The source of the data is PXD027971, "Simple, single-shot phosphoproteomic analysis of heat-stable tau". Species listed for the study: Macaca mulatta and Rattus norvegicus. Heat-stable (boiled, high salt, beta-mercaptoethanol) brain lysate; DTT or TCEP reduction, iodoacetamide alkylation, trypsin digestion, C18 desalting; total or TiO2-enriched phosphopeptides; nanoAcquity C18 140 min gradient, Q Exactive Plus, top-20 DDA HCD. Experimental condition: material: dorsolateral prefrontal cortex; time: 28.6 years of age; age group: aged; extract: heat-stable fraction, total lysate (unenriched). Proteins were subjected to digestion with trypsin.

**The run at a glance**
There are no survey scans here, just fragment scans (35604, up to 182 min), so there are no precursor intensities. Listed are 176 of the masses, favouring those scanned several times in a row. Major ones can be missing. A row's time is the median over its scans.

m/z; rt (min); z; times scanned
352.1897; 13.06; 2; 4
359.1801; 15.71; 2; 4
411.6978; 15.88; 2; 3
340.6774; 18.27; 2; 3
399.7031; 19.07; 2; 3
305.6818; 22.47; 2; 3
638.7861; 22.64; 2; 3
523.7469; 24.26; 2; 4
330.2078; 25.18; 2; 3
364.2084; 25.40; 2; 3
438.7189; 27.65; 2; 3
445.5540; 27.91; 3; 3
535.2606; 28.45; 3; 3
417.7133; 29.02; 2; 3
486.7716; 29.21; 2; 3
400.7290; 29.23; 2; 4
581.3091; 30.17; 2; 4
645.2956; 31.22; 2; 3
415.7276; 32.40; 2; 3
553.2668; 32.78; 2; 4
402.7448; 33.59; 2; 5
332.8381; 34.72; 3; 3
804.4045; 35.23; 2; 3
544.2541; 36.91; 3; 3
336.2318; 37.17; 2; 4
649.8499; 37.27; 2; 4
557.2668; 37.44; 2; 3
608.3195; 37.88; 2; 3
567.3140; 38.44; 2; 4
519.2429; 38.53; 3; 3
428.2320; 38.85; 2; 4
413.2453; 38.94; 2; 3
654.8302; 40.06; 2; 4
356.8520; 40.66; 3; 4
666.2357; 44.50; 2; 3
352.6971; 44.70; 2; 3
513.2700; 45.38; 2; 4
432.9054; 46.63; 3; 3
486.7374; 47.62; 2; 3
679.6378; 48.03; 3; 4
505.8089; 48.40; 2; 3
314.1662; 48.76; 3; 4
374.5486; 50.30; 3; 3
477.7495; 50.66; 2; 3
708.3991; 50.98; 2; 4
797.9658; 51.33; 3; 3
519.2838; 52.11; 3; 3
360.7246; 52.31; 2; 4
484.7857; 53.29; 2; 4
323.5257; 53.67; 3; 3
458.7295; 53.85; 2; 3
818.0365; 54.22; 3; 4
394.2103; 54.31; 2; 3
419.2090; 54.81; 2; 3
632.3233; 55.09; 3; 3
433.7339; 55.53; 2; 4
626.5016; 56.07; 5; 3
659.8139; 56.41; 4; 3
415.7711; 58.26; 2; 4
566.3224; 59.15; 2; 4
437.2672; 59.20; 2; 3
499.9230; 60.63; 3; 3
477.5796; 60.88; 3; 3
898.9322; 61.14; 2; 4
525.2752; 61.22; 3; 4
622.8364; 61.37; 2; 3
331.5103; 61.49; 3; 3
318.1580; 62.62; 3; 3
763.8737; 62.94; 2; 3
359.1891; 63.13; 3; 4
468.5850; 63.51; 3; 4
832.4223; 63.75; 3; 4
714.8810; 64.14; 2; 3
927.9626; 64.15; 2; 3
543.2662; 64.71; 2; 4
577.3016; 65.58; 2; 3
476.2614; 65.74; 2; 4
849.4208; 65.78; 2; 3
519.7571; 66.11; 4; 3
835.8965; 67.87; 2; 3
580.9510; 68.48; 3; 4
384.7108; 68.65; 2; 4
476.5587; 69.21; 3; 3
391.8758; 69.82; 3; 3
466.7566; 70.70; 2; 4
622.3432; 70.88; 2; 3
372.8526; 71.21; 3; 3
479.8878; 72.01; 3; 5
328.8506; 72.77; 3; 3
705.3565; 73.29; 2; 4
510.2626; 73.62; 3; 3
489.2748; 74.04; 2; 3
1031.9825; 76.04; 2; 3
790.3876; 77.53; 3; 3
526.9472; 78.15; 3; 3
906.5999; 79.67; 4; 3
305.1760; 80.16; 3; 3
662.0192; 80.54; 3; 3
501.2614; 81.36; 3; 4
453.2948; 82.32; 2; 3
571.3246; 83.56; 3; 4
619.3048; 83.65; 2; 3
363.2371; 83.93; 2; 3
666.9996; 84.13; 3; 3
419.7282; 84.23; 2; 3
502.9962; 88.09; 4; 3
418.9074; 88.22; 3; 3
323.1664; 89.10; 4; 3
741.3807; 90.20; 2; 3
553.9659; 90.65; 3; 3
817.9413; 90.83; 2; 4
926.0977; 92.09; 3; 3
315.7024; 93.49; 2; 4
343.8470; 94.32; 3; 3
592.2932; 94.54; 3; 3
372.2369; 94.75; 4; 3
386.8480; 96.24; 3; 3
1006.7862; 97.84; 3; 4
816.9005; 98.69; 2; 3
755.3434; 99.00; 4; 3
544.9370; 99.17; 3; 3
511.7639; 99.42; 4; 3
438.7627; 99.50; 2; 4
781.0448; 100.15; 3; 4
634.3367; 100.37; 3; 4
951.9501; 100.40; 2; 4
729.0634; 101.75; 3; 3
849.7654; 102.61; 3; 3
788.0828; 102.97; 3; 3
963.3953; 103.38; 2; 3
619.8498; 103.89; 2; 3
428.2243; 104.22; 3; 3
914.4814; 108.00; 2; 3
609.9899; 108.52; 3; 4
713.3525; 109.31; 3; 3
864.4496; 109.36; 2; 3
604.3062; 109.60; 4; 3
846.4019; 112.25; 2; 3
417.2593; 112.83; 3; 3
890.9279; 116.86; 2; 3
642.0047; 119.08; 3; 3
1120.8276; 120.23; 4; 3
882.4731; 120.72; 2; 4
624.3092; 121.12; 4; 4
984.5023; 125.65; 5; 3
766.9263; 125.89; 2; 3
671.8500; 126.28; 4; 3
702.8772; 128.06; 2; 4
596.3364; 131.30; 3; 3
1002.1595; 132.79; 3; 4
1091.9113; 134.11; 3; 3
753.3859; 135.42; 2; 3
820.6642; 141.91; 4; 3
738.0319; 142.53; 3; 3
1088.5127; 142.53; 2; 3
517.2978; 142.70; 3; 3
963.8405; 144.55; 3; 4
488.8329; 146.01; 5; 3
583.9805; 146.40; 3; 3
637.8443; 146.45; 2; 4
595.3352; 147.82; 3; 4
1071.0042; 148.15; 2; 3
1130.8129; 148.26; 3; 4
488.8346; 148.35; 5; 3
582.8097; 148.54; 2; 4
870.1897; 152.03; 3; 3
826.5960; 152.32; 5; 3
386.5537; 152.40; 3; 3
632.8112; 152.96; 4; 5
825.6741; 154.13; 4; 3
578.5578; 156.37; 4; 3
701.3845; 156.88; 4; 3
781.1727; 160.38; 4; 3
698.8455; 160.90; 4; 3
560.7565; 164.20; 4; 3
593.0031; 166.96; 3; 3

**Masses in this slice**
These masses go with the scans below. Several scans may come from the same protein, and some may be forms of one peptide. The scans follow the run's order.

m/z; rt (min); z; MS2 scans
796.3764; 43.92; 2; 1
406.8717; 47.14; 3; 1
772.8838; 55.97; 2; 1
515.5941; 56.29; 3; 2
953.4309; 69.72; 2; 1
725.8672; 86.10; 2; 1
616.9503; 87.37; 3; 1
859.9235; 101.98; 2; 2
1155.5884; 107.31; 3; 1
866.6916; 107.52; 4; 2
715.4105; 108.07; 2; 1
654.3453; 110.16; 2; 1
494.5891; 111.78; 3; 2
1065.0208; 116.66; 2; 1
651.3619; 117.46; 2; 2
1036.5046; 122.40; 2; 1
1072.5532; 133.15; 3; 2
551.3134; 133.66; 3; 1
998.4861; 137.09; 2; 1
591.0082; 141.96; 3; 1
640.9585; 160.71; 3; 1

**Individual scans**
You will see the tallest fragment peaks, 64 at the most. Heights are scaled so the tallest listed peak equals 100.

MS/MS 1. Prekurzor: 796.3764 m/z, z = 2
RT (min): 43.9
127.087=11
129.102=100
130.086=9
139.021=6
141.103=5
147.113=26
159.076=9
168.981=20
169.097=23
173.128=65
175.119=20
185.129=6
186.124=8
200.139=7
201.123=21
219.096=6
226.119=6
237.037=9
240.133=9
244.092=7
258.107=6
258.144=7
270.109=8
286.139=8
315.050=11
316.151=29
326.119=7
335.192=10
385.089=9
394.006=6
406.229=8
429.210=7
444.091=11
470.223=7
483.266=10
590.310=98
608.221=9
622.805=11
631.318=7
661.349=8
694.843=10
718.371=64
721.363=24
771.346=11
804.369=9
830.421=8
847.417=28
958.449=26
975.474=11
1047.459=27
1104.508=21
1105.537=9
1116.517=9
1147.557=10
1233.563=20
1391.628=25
Candidate: SIGTEEQEGAPSASTK (99%)
Peak annotations:
y1-H2O	129.102
y1-NH3	130.086
internal-AP-CO	141.103
y1	147.113
internal-GT	159.076
internal-AP	169.097
a2	173.128
b2	201.123
internal-GAP	226.119
b3-H2O	240.133
internal-EQ	258.107
b3	258.144
y3	335.192
y4	406.229
b5-H2O	470.223
y6	590.310
y7	661.349
y8	718.371
y9	847.417
y10-NH3	958.449
y10	975.474
y11	1104.508
y12	1233.563
y14	1391.628

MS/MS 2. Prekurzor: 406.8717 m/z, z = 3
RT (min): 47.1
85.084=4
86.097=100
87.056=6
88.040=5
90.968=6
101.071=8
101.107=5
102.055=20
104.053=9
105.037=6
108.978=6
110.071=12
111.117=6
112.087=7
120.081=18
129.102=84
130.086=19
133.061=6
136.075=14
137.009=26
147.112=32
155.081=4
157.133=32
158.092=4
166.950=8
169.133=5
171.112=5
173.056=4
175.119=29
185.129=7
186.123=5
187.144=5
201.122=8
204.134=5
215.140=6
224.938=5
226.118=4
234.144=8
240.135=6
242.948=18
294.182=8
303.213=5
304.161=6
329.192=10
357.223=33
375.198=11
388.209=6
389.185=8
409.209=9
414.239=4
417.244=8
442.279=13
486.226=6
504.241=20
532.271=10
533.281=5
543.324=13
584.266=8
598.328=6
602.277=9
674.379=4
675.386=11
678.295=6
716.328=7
Candidate: KGGEETLEAER (99%)
Peak annotations:
imm L/I	86.097
a1	101.107
imm E	102.055
imm R-NH3	112.087
y1-NH3	158.092
y1	175.119
b2	186.123
b3-NH3	226.118
y2	304.161
y3	375.198
y4-H2O	486.226
y4	504.241
b6-H2O	584.266
b6	602.277

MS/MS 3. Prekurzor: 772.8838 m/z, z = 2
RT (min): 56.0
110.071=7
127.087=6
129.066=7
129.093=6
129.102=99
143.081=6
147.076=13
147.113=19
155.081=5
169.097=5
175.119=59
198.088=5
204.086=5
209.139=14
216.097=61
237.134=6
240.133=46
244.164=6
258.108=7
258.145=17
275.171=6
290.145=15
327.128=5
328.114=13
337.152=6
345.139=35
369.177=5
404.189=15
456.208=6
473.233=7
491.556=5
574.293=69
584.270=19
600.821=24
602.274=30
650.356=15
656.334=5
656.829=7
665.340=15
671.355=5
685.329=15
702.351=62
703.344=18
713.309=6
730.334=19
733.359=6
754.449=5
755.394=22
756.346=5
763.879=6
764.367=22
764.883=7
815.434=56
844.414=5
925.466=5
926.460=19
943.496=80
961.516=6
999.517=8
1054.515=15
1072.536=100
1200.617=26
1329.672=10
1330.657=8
Candidate: TNEKEQLQGLNDR (99%)
Peak annotations:
y1	175.119
b2-H2O	198.088
b2	216.097
internal-EK-H2O	240.133
internal-EQ	258.108
internal-EK	258.145
y2	290.145
b3-H2O	327.128
b3-NH3	328.114
b3	345.139
y3	404.189
b4-NH3	456.208
b4	473.233
y5	574.293
b5-H2O	584.270
y10 2+	600.821
b5	602.274
y11-H2O 2+	656.334
y11-NH3 2+	656.829
y11 2+	665.340
y6-NH3	685.329
y6	702.351
b6-NH3	713.309
b6	730.334
parent-H2O 2+	763.879
parent-NH3 2+	764.367
y7	815.434
y8-NH3	926.460
y8	943.496
y9-H2O	1054.515
y9	1072.536
y11	1329.672

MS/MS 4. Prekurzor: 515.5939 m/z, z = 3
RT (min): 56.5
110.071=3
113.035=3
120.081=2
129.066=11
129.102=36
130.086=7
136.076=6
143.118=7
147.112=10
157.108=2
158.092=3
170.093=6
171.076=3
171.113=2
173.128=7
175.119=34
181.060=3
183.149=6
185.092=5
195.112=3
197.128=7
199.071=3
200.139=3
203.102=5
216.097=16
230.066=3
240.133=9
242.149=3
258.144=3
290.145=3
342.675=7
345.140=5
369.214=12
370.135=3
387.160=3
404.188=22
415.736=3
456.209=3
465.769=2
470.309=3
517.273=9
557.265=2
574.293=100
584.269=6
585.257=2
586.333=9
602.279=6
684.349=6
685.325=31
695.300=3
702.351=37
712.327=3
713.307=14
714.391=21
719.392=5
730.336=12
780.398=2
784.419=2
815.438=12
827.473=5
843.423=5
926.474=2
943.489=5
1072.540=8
The same neutral mass as scan 3, at another charge. Shared peaks include that scan's y1, y2, y3, y5, y6, y7, y8 and y9.
Candidate: TNEKEQLQGLNDR (99%)
Peak annotations:
internal-GL-CO	143.118
y1-H2O	157.108
y1-NH3	158.092
internal-GL	171.113
y1	175.119
b2-NH3	199.071
b2	216.097
internal-EK-H2O	240.133
internal-QL	242.149
internal-EK	258.144
y2	290.145
y6-H2O 2+	342.675
b3	345.140
y3-NH3	387.160
y3	404.188
b4-NH3	456.209
y4	517.273
y5-NH3	557.265
y5	574.293
b5-H2O	584.269
b5-NH3	585.257
b5	602.279
y6-H2O	684.349
y6-NH3	685.325
y6	702.351
b6-H2O	712.327
b6-NH3	713.307
b6	730.336
y7	815.438
b7	843.423
y8-NH3	926.474
y8	943.489
y9	1072.540

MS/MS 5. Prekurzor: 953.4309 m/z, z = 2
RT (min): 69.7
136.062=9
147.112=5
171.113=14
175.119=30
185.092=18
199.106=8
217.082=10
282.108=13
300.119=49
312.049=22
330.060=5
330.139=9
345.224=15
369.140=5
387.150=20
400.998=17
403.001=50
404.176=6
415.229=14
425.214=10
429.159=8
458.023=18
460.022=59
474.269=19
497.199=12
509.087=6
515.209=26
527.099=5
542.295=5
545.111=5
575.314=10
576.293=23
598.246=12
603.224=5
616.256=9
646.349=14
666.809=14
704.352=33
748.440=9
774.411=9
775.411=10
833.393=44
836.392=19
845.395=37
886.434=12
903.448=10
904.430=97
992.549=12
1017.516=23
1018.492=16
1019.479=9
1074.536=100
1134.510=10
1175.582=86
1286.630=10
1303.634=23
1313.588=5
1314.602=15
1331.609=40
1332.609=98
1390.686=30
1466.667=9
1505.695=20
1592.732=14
Candidate: TDPSDSQTGLAEQC(cam)AGIR (99%)
Peak annotations:
internal-GL	171.113
y1	175.119
internal-PS	185.092
b2	217.082
internal-DPS-H2O	282.108
internal-DPS	300.119
y3	345.224
internal-PSDS	387.150
internal-PSDSQ	515.209
y5	576.293
b6	603.224
internal-PSDSQT	616.256
y6	704.352
y7	833.393
y16-H2O 2+	836.392
y16 2+	845.395
y8	904.430
y9	1017.516
y10	1074.536
y11	1175.582
y12	1303.634
y13	1390.686
y14	1505.695
y15	1592.732

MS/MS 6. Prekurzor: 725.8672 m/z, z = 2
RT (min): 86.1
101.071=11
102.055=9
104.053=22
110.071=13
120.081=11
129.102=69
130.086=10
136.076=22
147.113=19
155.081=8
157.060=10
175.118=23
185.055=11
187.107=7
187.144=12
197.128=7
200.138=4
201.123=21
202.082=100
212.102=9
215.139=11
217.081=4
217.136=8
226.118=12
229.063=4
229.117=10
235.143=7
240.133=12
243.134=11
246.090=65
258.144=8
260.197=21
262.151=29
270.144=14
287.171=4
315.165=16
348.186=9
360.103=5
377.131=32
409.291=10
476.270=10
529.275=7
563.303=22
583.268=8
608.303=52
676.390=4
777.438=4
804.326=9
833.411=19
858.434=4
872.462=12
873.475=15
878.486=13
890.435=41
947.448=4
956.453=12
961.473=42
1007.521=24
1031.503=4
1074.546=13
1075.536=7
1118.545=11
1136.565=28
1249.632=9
Candidate: SNIEETTISSQ(deam)KI (98%)
Peak annotations:
imm E	102.055
b2-NH3	185.055
b2	202.082
y2	260.197
a3	287.171
b3	315.165
y4	476.270
y5	563.303
y6	676.390
y7	777.438
y8	878.486
y9	1007.521
y10-H2O	1118.545
y10	1136.565

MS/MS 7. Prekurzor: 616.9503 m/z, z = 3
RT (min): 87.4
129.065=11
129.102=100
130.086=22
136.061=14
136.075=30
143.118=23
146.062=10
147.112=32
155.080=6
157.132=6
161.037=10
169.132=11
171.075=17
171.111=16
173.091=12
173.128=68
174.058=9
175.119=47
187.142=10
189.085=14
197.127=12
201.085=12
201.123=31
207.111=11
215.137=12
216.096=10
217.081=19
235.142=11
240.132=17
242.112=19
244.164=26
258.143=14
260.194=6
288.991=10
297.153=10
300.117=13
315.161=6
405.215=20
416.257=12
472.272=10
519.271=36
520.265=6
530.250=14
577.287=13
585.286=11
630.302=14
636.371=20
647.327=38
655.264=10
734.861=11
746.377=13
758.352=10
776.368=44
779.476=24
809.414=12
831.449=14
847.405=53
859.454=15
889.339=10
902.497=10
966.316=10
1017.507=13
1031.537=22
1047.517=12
Relative to scan 5, this peptide measures about 57.02 Da lighter. The peaks in common include that scan's b2 and y1. Moved by the same mass: that scan's y5 to 519.271, y6 to 647.327, y7 to 776.368, y8 to 847.405, y10 to 1017.507.
Candidate: TDPSDSQTGLAEQCAGIR (99%)
Peak annotations:
y1	175.119
a2	189.085
b2	217.081
internal-DPS	300.117
y4	416.257
y5	519.271
y6-NH3	630.302
y6	647.327
y7-H2O	758.352
y7	776.368
y8	847.405
b9	889.339
y10	1017.507

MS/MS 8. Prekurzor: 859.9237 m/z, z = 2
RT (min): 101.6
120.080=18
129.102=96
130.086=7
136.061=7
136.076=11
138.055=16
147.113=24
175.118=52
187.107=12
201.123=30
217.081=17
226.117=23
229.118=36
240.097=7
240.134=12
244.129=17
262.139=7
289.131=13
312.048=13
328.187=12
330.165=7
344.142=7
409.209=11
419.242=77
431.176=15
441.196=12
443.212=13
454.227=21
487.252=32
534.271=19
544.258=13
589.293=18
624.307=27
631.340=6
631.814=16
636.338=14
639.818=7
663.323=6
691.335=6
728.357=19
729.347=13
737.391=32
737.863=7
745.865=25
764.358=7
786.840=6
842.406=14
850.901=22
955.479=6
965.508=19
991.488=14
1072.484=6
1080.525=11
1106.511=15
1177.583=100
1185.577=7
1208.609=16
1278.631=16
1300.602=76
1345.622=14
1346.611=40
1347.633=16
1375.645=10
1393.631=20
Candidate: VEVERDNLTEDIMR (99%)
Peak annotations:
y1	175.118
a2	201.123
b2	229.118
y2-NH3	289.131
b3	328.187
y3	419.242
y4	534.271
y10 2+	631.814
y5	663.323
b6	728.357
y12 2+	745.865
y6	764.358
b7	842.406
b8	955.479
y8	991.488
y9	1106.511
b10	1185.577
b11	1300.602
Probable second peptide in the scan: VDIDTPDIDIHGPEGK, charge 2, m/z 860.92; its peaks: y1 147.113, b4 443.212, y5 487.252, b5 544.258, y6 624.307, y7 737.391, y9 965.508, y10 1080.525, y11 1177.583, y12 1278.631

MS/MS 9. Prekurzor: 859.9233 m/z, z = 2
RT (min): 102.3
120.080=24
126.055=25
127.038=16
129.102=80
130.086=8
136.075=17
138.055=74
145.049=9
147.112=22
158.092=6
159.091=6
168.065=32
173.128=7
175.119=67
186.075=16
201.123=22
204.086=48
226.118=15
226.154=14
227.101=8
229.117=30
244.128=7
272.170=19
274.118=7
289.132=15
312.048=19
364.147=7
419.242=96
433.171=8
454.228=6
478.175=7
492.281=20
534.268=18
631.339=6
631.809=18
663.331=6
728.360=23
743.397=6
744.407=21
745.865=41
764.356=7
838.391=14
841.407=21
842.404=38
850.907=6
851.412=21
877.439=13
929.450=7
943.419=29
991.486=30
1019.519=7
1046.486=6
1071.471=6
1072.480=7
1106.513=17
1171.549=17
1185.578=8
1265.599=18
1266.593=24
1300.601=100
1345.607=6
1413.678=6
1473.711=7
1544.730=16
The same precursor as scan 8. Shared peaks include scan 8's y1, y3, y4, y6, y8, y9, y10 2+ and y12 2+.
Candidate: VEVERDNLTEDIMR (99%)
Peak annotations:
y1-NH3	158.092
y1	175.119
a2	201.123
b2	229.117
y2-NH3	289.132
y3	419.242
y4	534.268
y10 2+	631.809
b6	728.360
y12 2+	745.865
y6	764.356
b7	842.404
parent-H2O 2+	850.907
parent-NH3 2+	851.412
y7	877.439
y8	991.486
y9	1106.513
b10	1185.578
b11	1300.601
b12	1413.678
y12-NH3	1473.711
b13	1544.730

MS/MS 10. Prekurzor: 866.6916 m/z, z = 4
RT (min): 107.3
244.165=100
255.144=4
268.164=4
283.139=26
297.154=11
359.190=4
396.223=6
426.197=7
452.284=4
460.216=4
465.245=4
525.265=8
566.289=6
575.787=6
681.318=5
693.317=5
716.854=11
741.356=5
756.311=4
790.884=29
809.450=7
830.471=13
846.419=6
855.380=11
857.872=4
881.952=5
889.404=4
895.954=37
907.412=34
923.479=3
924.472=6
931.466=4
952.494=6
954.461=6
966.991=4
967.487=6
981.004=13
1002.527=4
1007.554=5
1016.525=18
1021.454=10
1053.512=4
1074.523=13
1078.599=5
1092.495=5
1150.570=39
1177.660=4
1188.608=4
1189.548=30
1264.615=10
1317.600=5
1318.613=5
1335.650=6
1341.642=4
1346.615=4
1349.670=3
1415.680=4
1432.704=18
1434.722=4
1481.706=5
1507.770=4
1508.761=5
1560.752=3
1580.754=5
Candidate: VPAQESQDVSGSRPAAPLIGAPANPEDTHLVDPK (99%)
Peak annotations:
y2	244.165
b3	268.164
internal-PAN	283.139
internal-PAQ	297.154
y3	359.190
b4	396.223
internal-PAQE	426.197
internal-PLIGA	452.284
internal-HLVD	465.245
b5	525.265
y10 2+	575.787
internal-PEDTHL	693.317
y13 2+	716.854
b16 2+	790.884
y7	809.450
b8	855.380
b18 2+	895.954
y8	924.472
b19 2+	952.494
b9	954.461
b20 2+	981.004
b21 2+	1016.525
y9	1053.512
y10	1150.570
y11	1264.615
y12-NH3	1318.613
y12	1335.650
b13	1341.642
y13-NH3	1415.680
y13	1432.704
y15	1560.752
b16	1580.754

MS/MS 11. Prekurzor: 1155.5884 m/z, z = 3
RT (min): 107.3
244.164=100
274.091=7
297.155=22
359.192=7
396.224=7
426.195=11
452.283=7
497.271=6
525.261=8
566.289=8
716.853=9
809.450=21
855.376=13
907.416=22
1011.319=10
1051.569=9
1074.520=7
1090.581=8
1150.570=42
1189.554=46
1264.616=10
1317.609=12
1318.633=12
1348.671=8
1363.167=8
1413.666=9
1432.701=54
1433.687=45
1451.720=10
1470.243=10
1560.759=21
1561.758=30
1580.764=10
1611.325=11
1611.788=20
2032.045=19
Candidate: VPAQESQDVSGSRPAAPLIGAPANPEDTHLVDPK at M+1 (90%)
Peak annotations:
y2	244.164
internal-PAQ	297.155
y3	359.192
b4	396.224
internal-PAQE	426.195
internal-PLIGA	452.283
a5	497.271
b5	525.261
y13 2+	716.853
y7	809.450
b8	855.376
y10	1150.570
y11	1264.616
y12-NH3	1318.633
y13	1432.701
y29 2+	1470.243
y15	1560.759
y15 isotope	1561.758
b16	1580.764
b21	2032.045

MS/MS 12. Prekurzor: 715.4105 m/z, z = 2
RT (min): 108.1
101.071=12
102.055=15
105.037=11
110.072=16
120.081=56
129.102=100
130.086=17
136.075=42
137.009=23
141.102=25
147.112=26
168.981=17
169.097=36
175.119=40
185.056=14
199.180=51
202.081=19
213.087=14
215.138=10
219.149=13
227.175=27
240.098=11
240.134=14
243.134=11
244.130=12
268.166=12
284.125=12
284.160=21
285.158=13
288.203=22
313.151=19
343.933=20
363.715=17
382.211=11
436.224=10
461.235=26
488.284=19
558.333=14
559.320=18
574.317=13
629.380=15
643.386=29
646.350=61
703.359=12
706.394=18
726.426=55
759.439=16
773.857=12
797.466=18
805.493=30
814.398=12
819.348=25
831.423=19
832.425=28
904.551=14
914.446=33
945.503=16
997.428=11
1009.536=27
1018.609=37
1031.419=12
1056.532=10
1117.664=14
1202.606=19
Candidate: GSPAVNVAVNVFKK (90%)
Peak annotations:
imm F	120.081
y1-H2O	129.102
y1-NH3	130.086
y1	147.112
a4	285.158
b4	313.151
y12 2+	643.386
y7	805.493
y8	904.551
y9	1018.609
y10	1117.664

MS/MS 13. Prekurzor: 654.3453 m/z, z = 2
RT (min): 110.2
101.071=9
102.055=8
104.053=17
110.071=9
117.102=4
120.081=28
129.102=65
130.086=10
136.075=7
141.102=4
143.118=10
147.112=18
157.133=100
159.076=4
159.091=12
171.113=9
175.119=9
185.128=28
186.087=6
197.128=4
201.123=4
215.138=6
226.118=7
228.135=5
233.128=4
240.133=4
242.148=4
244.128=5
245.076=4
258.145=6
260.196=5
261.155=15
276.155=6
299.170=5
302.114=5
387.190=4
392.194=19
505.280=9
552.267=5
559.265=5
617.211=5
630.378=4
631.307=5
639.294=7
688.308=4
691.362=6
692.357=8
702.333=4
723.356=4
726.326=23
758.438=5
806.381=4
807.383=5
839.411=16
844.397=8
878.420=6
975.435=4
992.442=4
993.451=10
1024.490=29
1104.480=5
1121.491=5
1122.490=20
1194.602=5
Candidate: unidentified

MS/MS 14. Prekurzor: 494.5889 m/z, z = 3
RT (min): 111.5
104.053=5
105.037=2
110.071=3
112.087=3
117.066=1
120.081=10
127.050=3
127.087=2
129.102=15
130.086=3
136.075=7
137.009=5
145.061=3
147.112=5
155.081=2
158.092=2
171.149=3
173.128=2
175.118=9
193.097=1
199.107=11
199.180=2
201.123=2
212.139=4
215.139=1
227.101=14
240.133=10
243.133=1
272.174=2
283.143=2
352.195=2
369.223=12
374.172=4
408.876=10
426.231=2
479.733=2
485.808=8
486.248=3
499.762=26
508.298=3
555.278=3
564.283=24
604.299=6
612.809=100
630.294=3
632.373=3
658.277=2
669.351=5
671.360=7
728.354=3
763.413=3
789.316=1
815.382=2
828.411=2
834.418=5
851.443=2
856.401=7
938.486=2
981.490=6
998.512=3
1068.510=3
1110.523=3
Candidate: GSLPEFYYRPPR (99%)
Peak annotations:
imm R-NH3	112.087
a2	117.066
imm F	120.081
b2-H2O	127.050
imm Y	136.075
b2	145.061
y1-NH3	158.092
internal-SL-CO	173.128
y1	175.118
internal-PE-CO	199.107
internal-SL	201.123
internal-PE	227.101
b3-H2O	240.133
y2	272.174
y3-NH3	352.195
y3	369.223
internal-PEF	374.172
y9 3+	408.876
y6 2+	426.231
y7 2+	499.762
y4-NH3	508.298
y8-H2O 2+	555.278
y8 2+	564.283
y9-NH3 2+	604.299
y9 2+	612.809
y10 2+	669.351
y5-NH3	671.360
y6-NH3	834.418
y6	851.443
internal-PEFYYR	856.401
y7-NH3	981.490
y7	998.512
y8-NH3	1110.523

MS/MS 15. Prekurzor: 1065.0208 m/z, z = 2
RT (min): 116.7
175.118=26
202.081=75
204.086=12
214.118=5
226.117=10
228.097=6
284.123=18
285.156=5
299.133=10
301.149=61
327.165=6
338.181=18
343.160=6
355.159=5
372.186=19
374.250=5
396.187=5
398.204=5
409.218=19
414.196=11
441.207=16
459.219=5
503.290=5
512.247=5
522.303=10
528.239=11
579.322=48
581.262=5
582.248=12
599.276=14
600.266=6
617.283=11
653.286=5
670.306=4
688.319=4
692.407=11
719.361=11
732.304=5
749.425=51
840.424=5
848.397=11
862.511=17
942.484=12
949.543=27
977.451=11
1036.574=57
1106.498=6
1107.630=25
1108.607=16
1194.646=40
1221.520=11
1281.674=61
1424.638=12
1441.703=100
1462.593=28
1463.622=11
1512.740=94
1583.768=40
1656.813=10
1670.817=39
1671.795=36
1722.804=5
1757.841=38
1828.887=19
Candidate: SNVASSAAC(cam)SSASSLGLGLAYR (99%)
Peak annotations:
y1	175.118
b2	202.081
internal-NV	214.118
b3-NH3	284.123
internal-NVA	285.156
b3	301.149
y2	338.181
b4-NH3	355.159
b4	372.186
y3	409.218
b5-H2O	441.207
b5	459.219
y4	522.303
b6-H2O	528.239
y5	579.322
b7-H2O	599.276
b7-NH3	600.266
b7	617.283
b8-H2O	670.306
b8	688.319
y6	692.407
y7	749.425
y8	862.511
y9	949.543
y10	1036.574
y12	1194.646
y13	1281.674
y14	1441.703
y15	1512.740
y16	1583.768
y17	1670.817
y18	1757.841
y19	1828.887

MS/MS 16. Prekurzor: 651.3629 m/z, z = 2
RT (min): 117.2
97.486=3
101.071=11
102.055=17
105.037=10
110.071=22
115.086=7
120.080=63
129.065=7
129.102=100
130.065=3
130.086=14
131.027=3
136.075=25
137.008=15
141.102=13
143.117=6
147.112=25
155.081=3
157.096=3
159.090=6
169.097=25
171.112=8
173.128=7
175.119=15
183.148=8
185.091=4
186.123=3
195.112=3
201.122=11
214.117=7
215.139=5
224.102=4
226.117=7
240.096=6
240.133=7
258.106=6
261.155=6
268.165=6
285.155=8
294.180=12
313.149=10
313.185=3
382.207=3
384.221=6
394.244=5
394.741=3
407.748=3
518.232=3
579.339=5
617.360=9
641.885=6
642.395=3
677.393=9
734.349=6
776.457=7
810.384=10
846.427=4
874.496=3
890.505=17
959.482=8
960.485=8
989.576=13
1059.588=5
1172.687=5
Relative to scan 12, the neutral mass is about 128.10 Da lighter. Recurring here: that scan's b4 and y1. Moved by the same mass, divided by the ion's charge: scan 12's y7 to 677.393 (y6 here), y8 to 776.457 (y7 here), y9 to 890.505 (y8 here), y10 to 989.576 (y9 here), y12 2+ to 579.339 (y11 2+ here).
Candidate: GSPAVNVAVNVFK (99%)
Peak annotations:
imm F	120.080
y1-H2O	129.102
y1-NH3	130.086
y1	147.112
a3	214.117
b3-H2O	224.102
internal-PAV	268.165
a4	285.155
y2	294.180
b4	313.149
internal-VNV	313.185
internal-PAVN	382.207
internal-AVNV	384.221
y11 2+	579.339
y6	677.393
y7	776.457
y8	890.505
y9	989.576

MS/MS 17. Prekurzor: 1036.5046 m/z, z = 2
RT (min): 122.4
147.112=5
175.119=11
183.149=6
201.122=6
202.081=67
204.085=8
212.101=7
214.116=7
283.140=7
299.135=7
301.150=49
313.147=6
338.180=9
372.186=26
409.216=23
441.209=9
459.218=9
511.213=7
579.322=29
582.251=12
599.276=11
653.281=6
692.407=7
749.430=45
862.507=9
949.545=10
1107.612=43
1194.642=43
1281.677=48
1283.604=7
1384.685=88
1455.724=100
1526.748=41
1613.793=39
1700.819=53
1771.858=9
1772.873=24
Compared with scan 15, the neutral mass is about 57.03 Da lighter. Recurring here: that scan's y3, y5, y6, y7, y8, y9, y12 and y13. Moved by the same mass: that scan's y14 to 1384.685, y15 to 1455.724, y16 to 1526.748, y17 to 1613.793, y18 to 1700.819.
Candidate: SNVASSAACSSASSLGLGLAYR (99%)
Peak annotations:
y1	175.119
internal-SL	201.122
b2	202.081
internal-NV	214.116
b3-H2O	283.140
b3	301.150
y2	338.180
b4	372.186
y3	409.216
b5-H2O	441.209
b5	459.218
y5	579.322
b7-H2O	599.276
y6	692.407
y7	749.430
y8	862.507
y9	949.545
y11	1107.612
y12	1194.642
y13	1281.677
y14	1384.685
y15	1455.724
y16	1526.748
y17	1613.793
y18	1700.819
y19	1771.858

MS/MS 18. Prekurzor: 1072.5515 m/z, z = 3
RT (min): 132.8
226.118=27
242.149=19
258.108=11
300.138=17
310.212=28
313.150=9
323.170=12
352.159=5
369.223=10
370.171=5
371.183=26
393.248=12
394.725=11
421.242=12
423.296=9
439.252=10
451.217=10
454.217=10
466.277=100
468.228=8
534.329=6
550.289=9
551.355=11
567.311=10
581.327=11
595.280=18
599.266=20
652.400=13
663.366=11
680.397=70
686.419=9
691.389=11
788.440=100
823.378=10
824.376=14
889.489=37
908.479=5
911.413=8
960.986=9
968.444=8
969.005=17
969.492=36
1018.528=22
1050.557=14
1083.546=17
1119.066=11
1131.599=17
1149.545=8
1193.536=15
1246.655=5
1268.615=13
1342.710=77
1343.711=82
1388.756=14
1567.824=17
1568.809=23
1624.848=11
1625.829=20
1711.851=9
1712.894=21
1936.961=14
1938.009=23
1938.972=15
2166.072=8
Candidate: LQEPLVPMAAPMPQSGPQPN(deam)LETPPQPPPR (65%); or LQEPLVPMAAPMPQ(deam)SGPQPNLETPPQPPPR (15%); or LQEPLVPMAAPMPQSGPQ(deam)PNLETPPQPPPR (10%)
The peaks do not settle the modification site.
Peak annotations, taking the likeliest candidate:
internal-PQ	226.118
b2	242.149
internal-QE	258.108
internal-PMA	300.138
internal-PLV	310.212
internal-PQS	313.150
internal-PQP	323.170
y3	369.223
internal-PQSG	370.171
y7 2+	394.725
internal-EPLV	439.252
b4-NH3	451.217
y4	466.277
internal-PMAAP	468.228
b5	581.327
internal-PQSGPQ	595.280
internal-PMAAPM	599.266
a6	652.400
b6-NH3	663.366
b6	680.397
y6	691.389
y7	788.440
y8	889.489
b8	908.479
y18-NH3 2+	960.986
y18 2+	969.492
y9	1018.528
b10	1050.557
y20 2+	1083.546
y21 2+	1119.066
y10	1131.599
y11	1246.655
y24 2+	1268.615
y12	1343.711
y14	1568.809
y15	1625.829
y16	1712.894
y18	1938.009
y20	2166.072

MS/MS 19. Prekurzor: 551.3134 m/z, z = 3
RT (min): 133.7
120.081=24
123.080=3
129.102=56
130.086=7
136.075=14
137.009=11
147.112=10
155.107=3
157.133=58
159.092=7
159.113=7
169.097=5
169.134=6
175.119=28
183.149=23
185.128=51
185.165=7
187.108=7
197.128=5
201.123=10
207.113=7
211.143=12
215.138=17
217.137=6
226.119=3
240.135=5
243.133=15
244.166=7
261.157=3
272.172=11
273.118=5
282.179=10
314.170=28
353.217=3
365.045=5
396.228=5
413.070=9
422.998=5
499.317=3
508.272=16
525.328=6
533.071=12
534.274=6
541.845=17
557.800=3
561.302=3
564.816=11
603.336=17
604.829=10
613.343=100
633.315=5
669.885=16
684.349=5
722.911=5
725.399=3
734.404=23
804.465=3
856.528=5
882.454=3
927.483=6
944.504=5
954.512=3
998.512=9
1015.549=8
Candidate: ALELPLAANSFPRPR (99%)
Peak annotations:
imm F	120.081
a2	157.133
y1	175.119
internal-LP-CO	183.149
b2	185.128
internal-LP	211.143
internal-LE-CO	215.138
internal-LE	243.133
y2	272.172
internal-ANS	273.118
internal-PLA	282.179
b3	314.170
internal-PLAA	353.217
y9 2+	508.272
y4	525.328
y10 2+	564.816
y11-NH3 2+	604.829
y11 2+	613.343
y12 2+	669.885
y13-H2O 2+	725.399
y13 2+	734.404
y8-NH3	927.483
y8	944.504
y9-NH3	998.512
y9	1015.549

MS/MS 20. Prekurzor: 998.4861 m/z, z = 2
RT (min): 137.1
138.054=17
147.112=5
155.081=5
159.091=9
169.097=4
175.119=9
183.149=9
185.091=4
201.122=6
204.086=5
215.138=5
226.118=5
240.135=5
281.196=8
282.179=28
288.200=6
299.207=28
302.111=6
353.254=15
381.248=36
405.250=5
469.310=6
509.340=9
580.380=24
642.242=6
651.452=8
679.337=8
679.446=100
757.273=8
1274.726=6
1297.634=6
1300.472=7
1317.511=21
Candidate: KAVPLAVPADDGWDNQNW (60%)
Peak annotations:
imm W	159.091
internal-PA	169.097
b3-H2O	281.196
b3-NH3	282.179
b3	299.207
y2-NH3	302.111
internal-AVPL	381.248
b5	509.340
b6	580.380
a7	651.452
b7	679.446
y11-NH3	1300.472
y11	1317.511

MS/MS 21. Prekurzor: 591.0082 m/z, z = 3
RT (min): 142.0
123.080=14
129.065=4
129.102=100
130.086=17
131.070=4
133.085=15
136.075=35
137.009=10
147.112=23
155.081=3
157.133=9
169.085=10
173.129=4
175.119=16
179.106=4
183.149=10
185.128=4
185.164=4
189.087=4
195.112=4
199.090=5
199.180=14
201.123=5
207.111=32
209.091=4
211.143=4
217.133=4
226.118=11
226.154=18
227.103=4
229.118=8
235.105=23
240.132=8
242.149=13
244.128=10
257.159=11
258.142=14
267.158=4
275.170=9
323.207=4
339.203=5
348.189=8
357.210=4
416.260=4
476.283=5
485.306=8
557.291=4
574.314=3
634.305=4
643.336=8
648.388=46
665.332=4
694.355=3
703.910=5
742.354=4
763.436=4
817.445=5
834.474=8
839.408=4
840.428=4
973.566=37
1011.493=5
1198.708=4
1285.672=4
Candidate: SFLQPPKPLSSLSTLR (99%)
Peak annotations:
y1	175.119
a2	207.111
b2	235.105
internal-PPK	323.207
internal-LQP	339.203
b3	348.189
y4	476.283
y12 2+	648.388
y13-NH3 2+	703.910
y7	763.436
y9	973.566
y11	1198.708

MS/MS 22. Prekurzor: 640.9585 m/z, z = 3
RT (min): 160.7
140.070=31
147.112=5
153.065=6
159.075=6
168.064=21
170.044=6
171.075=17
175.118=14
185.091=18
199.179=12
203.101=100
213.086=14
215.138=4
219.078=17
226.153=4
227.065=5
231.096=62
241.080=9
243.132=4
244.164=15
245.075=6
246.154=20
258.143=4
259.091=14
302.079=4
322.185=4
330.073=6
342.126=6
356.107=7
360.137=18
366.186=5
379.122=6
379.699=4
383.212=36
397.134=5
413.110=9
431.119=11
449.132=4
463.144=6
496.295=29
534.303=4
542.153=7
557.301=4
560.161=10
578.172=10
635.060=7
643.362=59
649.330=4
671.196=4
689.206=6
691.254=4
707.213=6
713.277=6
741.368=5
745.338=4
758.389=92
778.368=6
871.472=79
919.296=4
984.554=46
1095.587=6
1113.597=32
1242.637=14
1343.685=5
Candidate: not identified

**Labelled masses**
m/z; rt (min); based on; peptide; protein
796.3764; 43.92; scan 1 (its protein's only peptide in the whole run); SIGTEEQEGAPSASTK; CASKIN2 (rests on one peptide)
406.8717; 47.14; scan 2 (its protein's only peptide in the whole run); KGGEETLEAER; PALM3 (rests on one peptide)
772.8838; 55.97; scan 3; TNEKEQLQGLNDR; INA
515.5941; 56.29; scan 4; TNEKEQLQGLNDR; INA
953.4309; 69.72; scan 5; TDPSDSQTGLAEQC(cam)AGIR; CDKN1B
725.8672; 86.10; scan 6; SNIEETTISSQ(deam)KI; INA
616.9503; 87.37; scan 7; TDPSDSQTGLAEQCAGIR; CDKN1B
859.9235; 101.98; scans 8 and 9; VEVERDNLTEDIMR; VIM
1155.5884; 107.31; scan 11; VPAQESQDVSGSRPAAPLIGAPANPEDTHLVDPK at M+1; CDKN1B
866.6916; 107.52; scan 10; VPAQESQDVSGSRPAAPLIGAPANPEDTHLVDPK; CDKN1B
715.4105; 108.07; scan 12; GSPAVNVAVNVFKK; TTR
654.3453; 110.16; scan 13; unlabelled; -
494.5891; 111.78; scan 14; GSLPEFYYRPPR; CDKN1B
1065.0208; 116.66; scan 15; SNVASSAAC(cam)SSASSLGLGLAYR; INA
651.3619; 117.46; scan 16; GSPAVNVAVNVFK; TTR
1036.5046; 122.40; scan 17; SNVASSAACSSASSLGLGLAYR; INA
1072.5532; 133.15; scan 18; LQEPLVPMAAPMPQSGPQPN(deam)LETPPQPPPR (site uncertain); SYNJ1
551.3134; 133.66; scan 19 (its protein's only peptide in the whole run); ALELPLAANSFPRPR; MAP1S (rests on one peptide)
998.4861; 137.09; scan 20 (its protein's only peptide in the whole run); KAVPLAVPADDGWDNQNW (uncertain); ARFGAP1, if the peptide is right (rests on one peptide)
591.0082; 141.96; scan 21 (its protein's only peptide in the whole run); SFLQPPKPLSSLSTLR; SLAIN1 (rests on one peptide)
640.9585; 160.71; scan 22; unlabelled; -

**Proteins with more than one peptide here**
- Scans 3, 4, 6, 15 and 17: 3 peptides of Vimentin (INA, F7DY27). These scans cover residues 46-67, 92-104 and 487-499 of its 499 residues.
- Scans 5, 7, 10, 11 and 14: 3 peptides of Cyclin-dependent kinase inhibitor 1B (CDKN1B, A0A1D5RC88). These scans cover residues 82-93 and 101-152 of its 198 residues.
- Scans 12 and 16: 2 peptides of Transthyretin (TTR, A0A5F8AU90). These scans cover residues 44-57 of its 149 residues.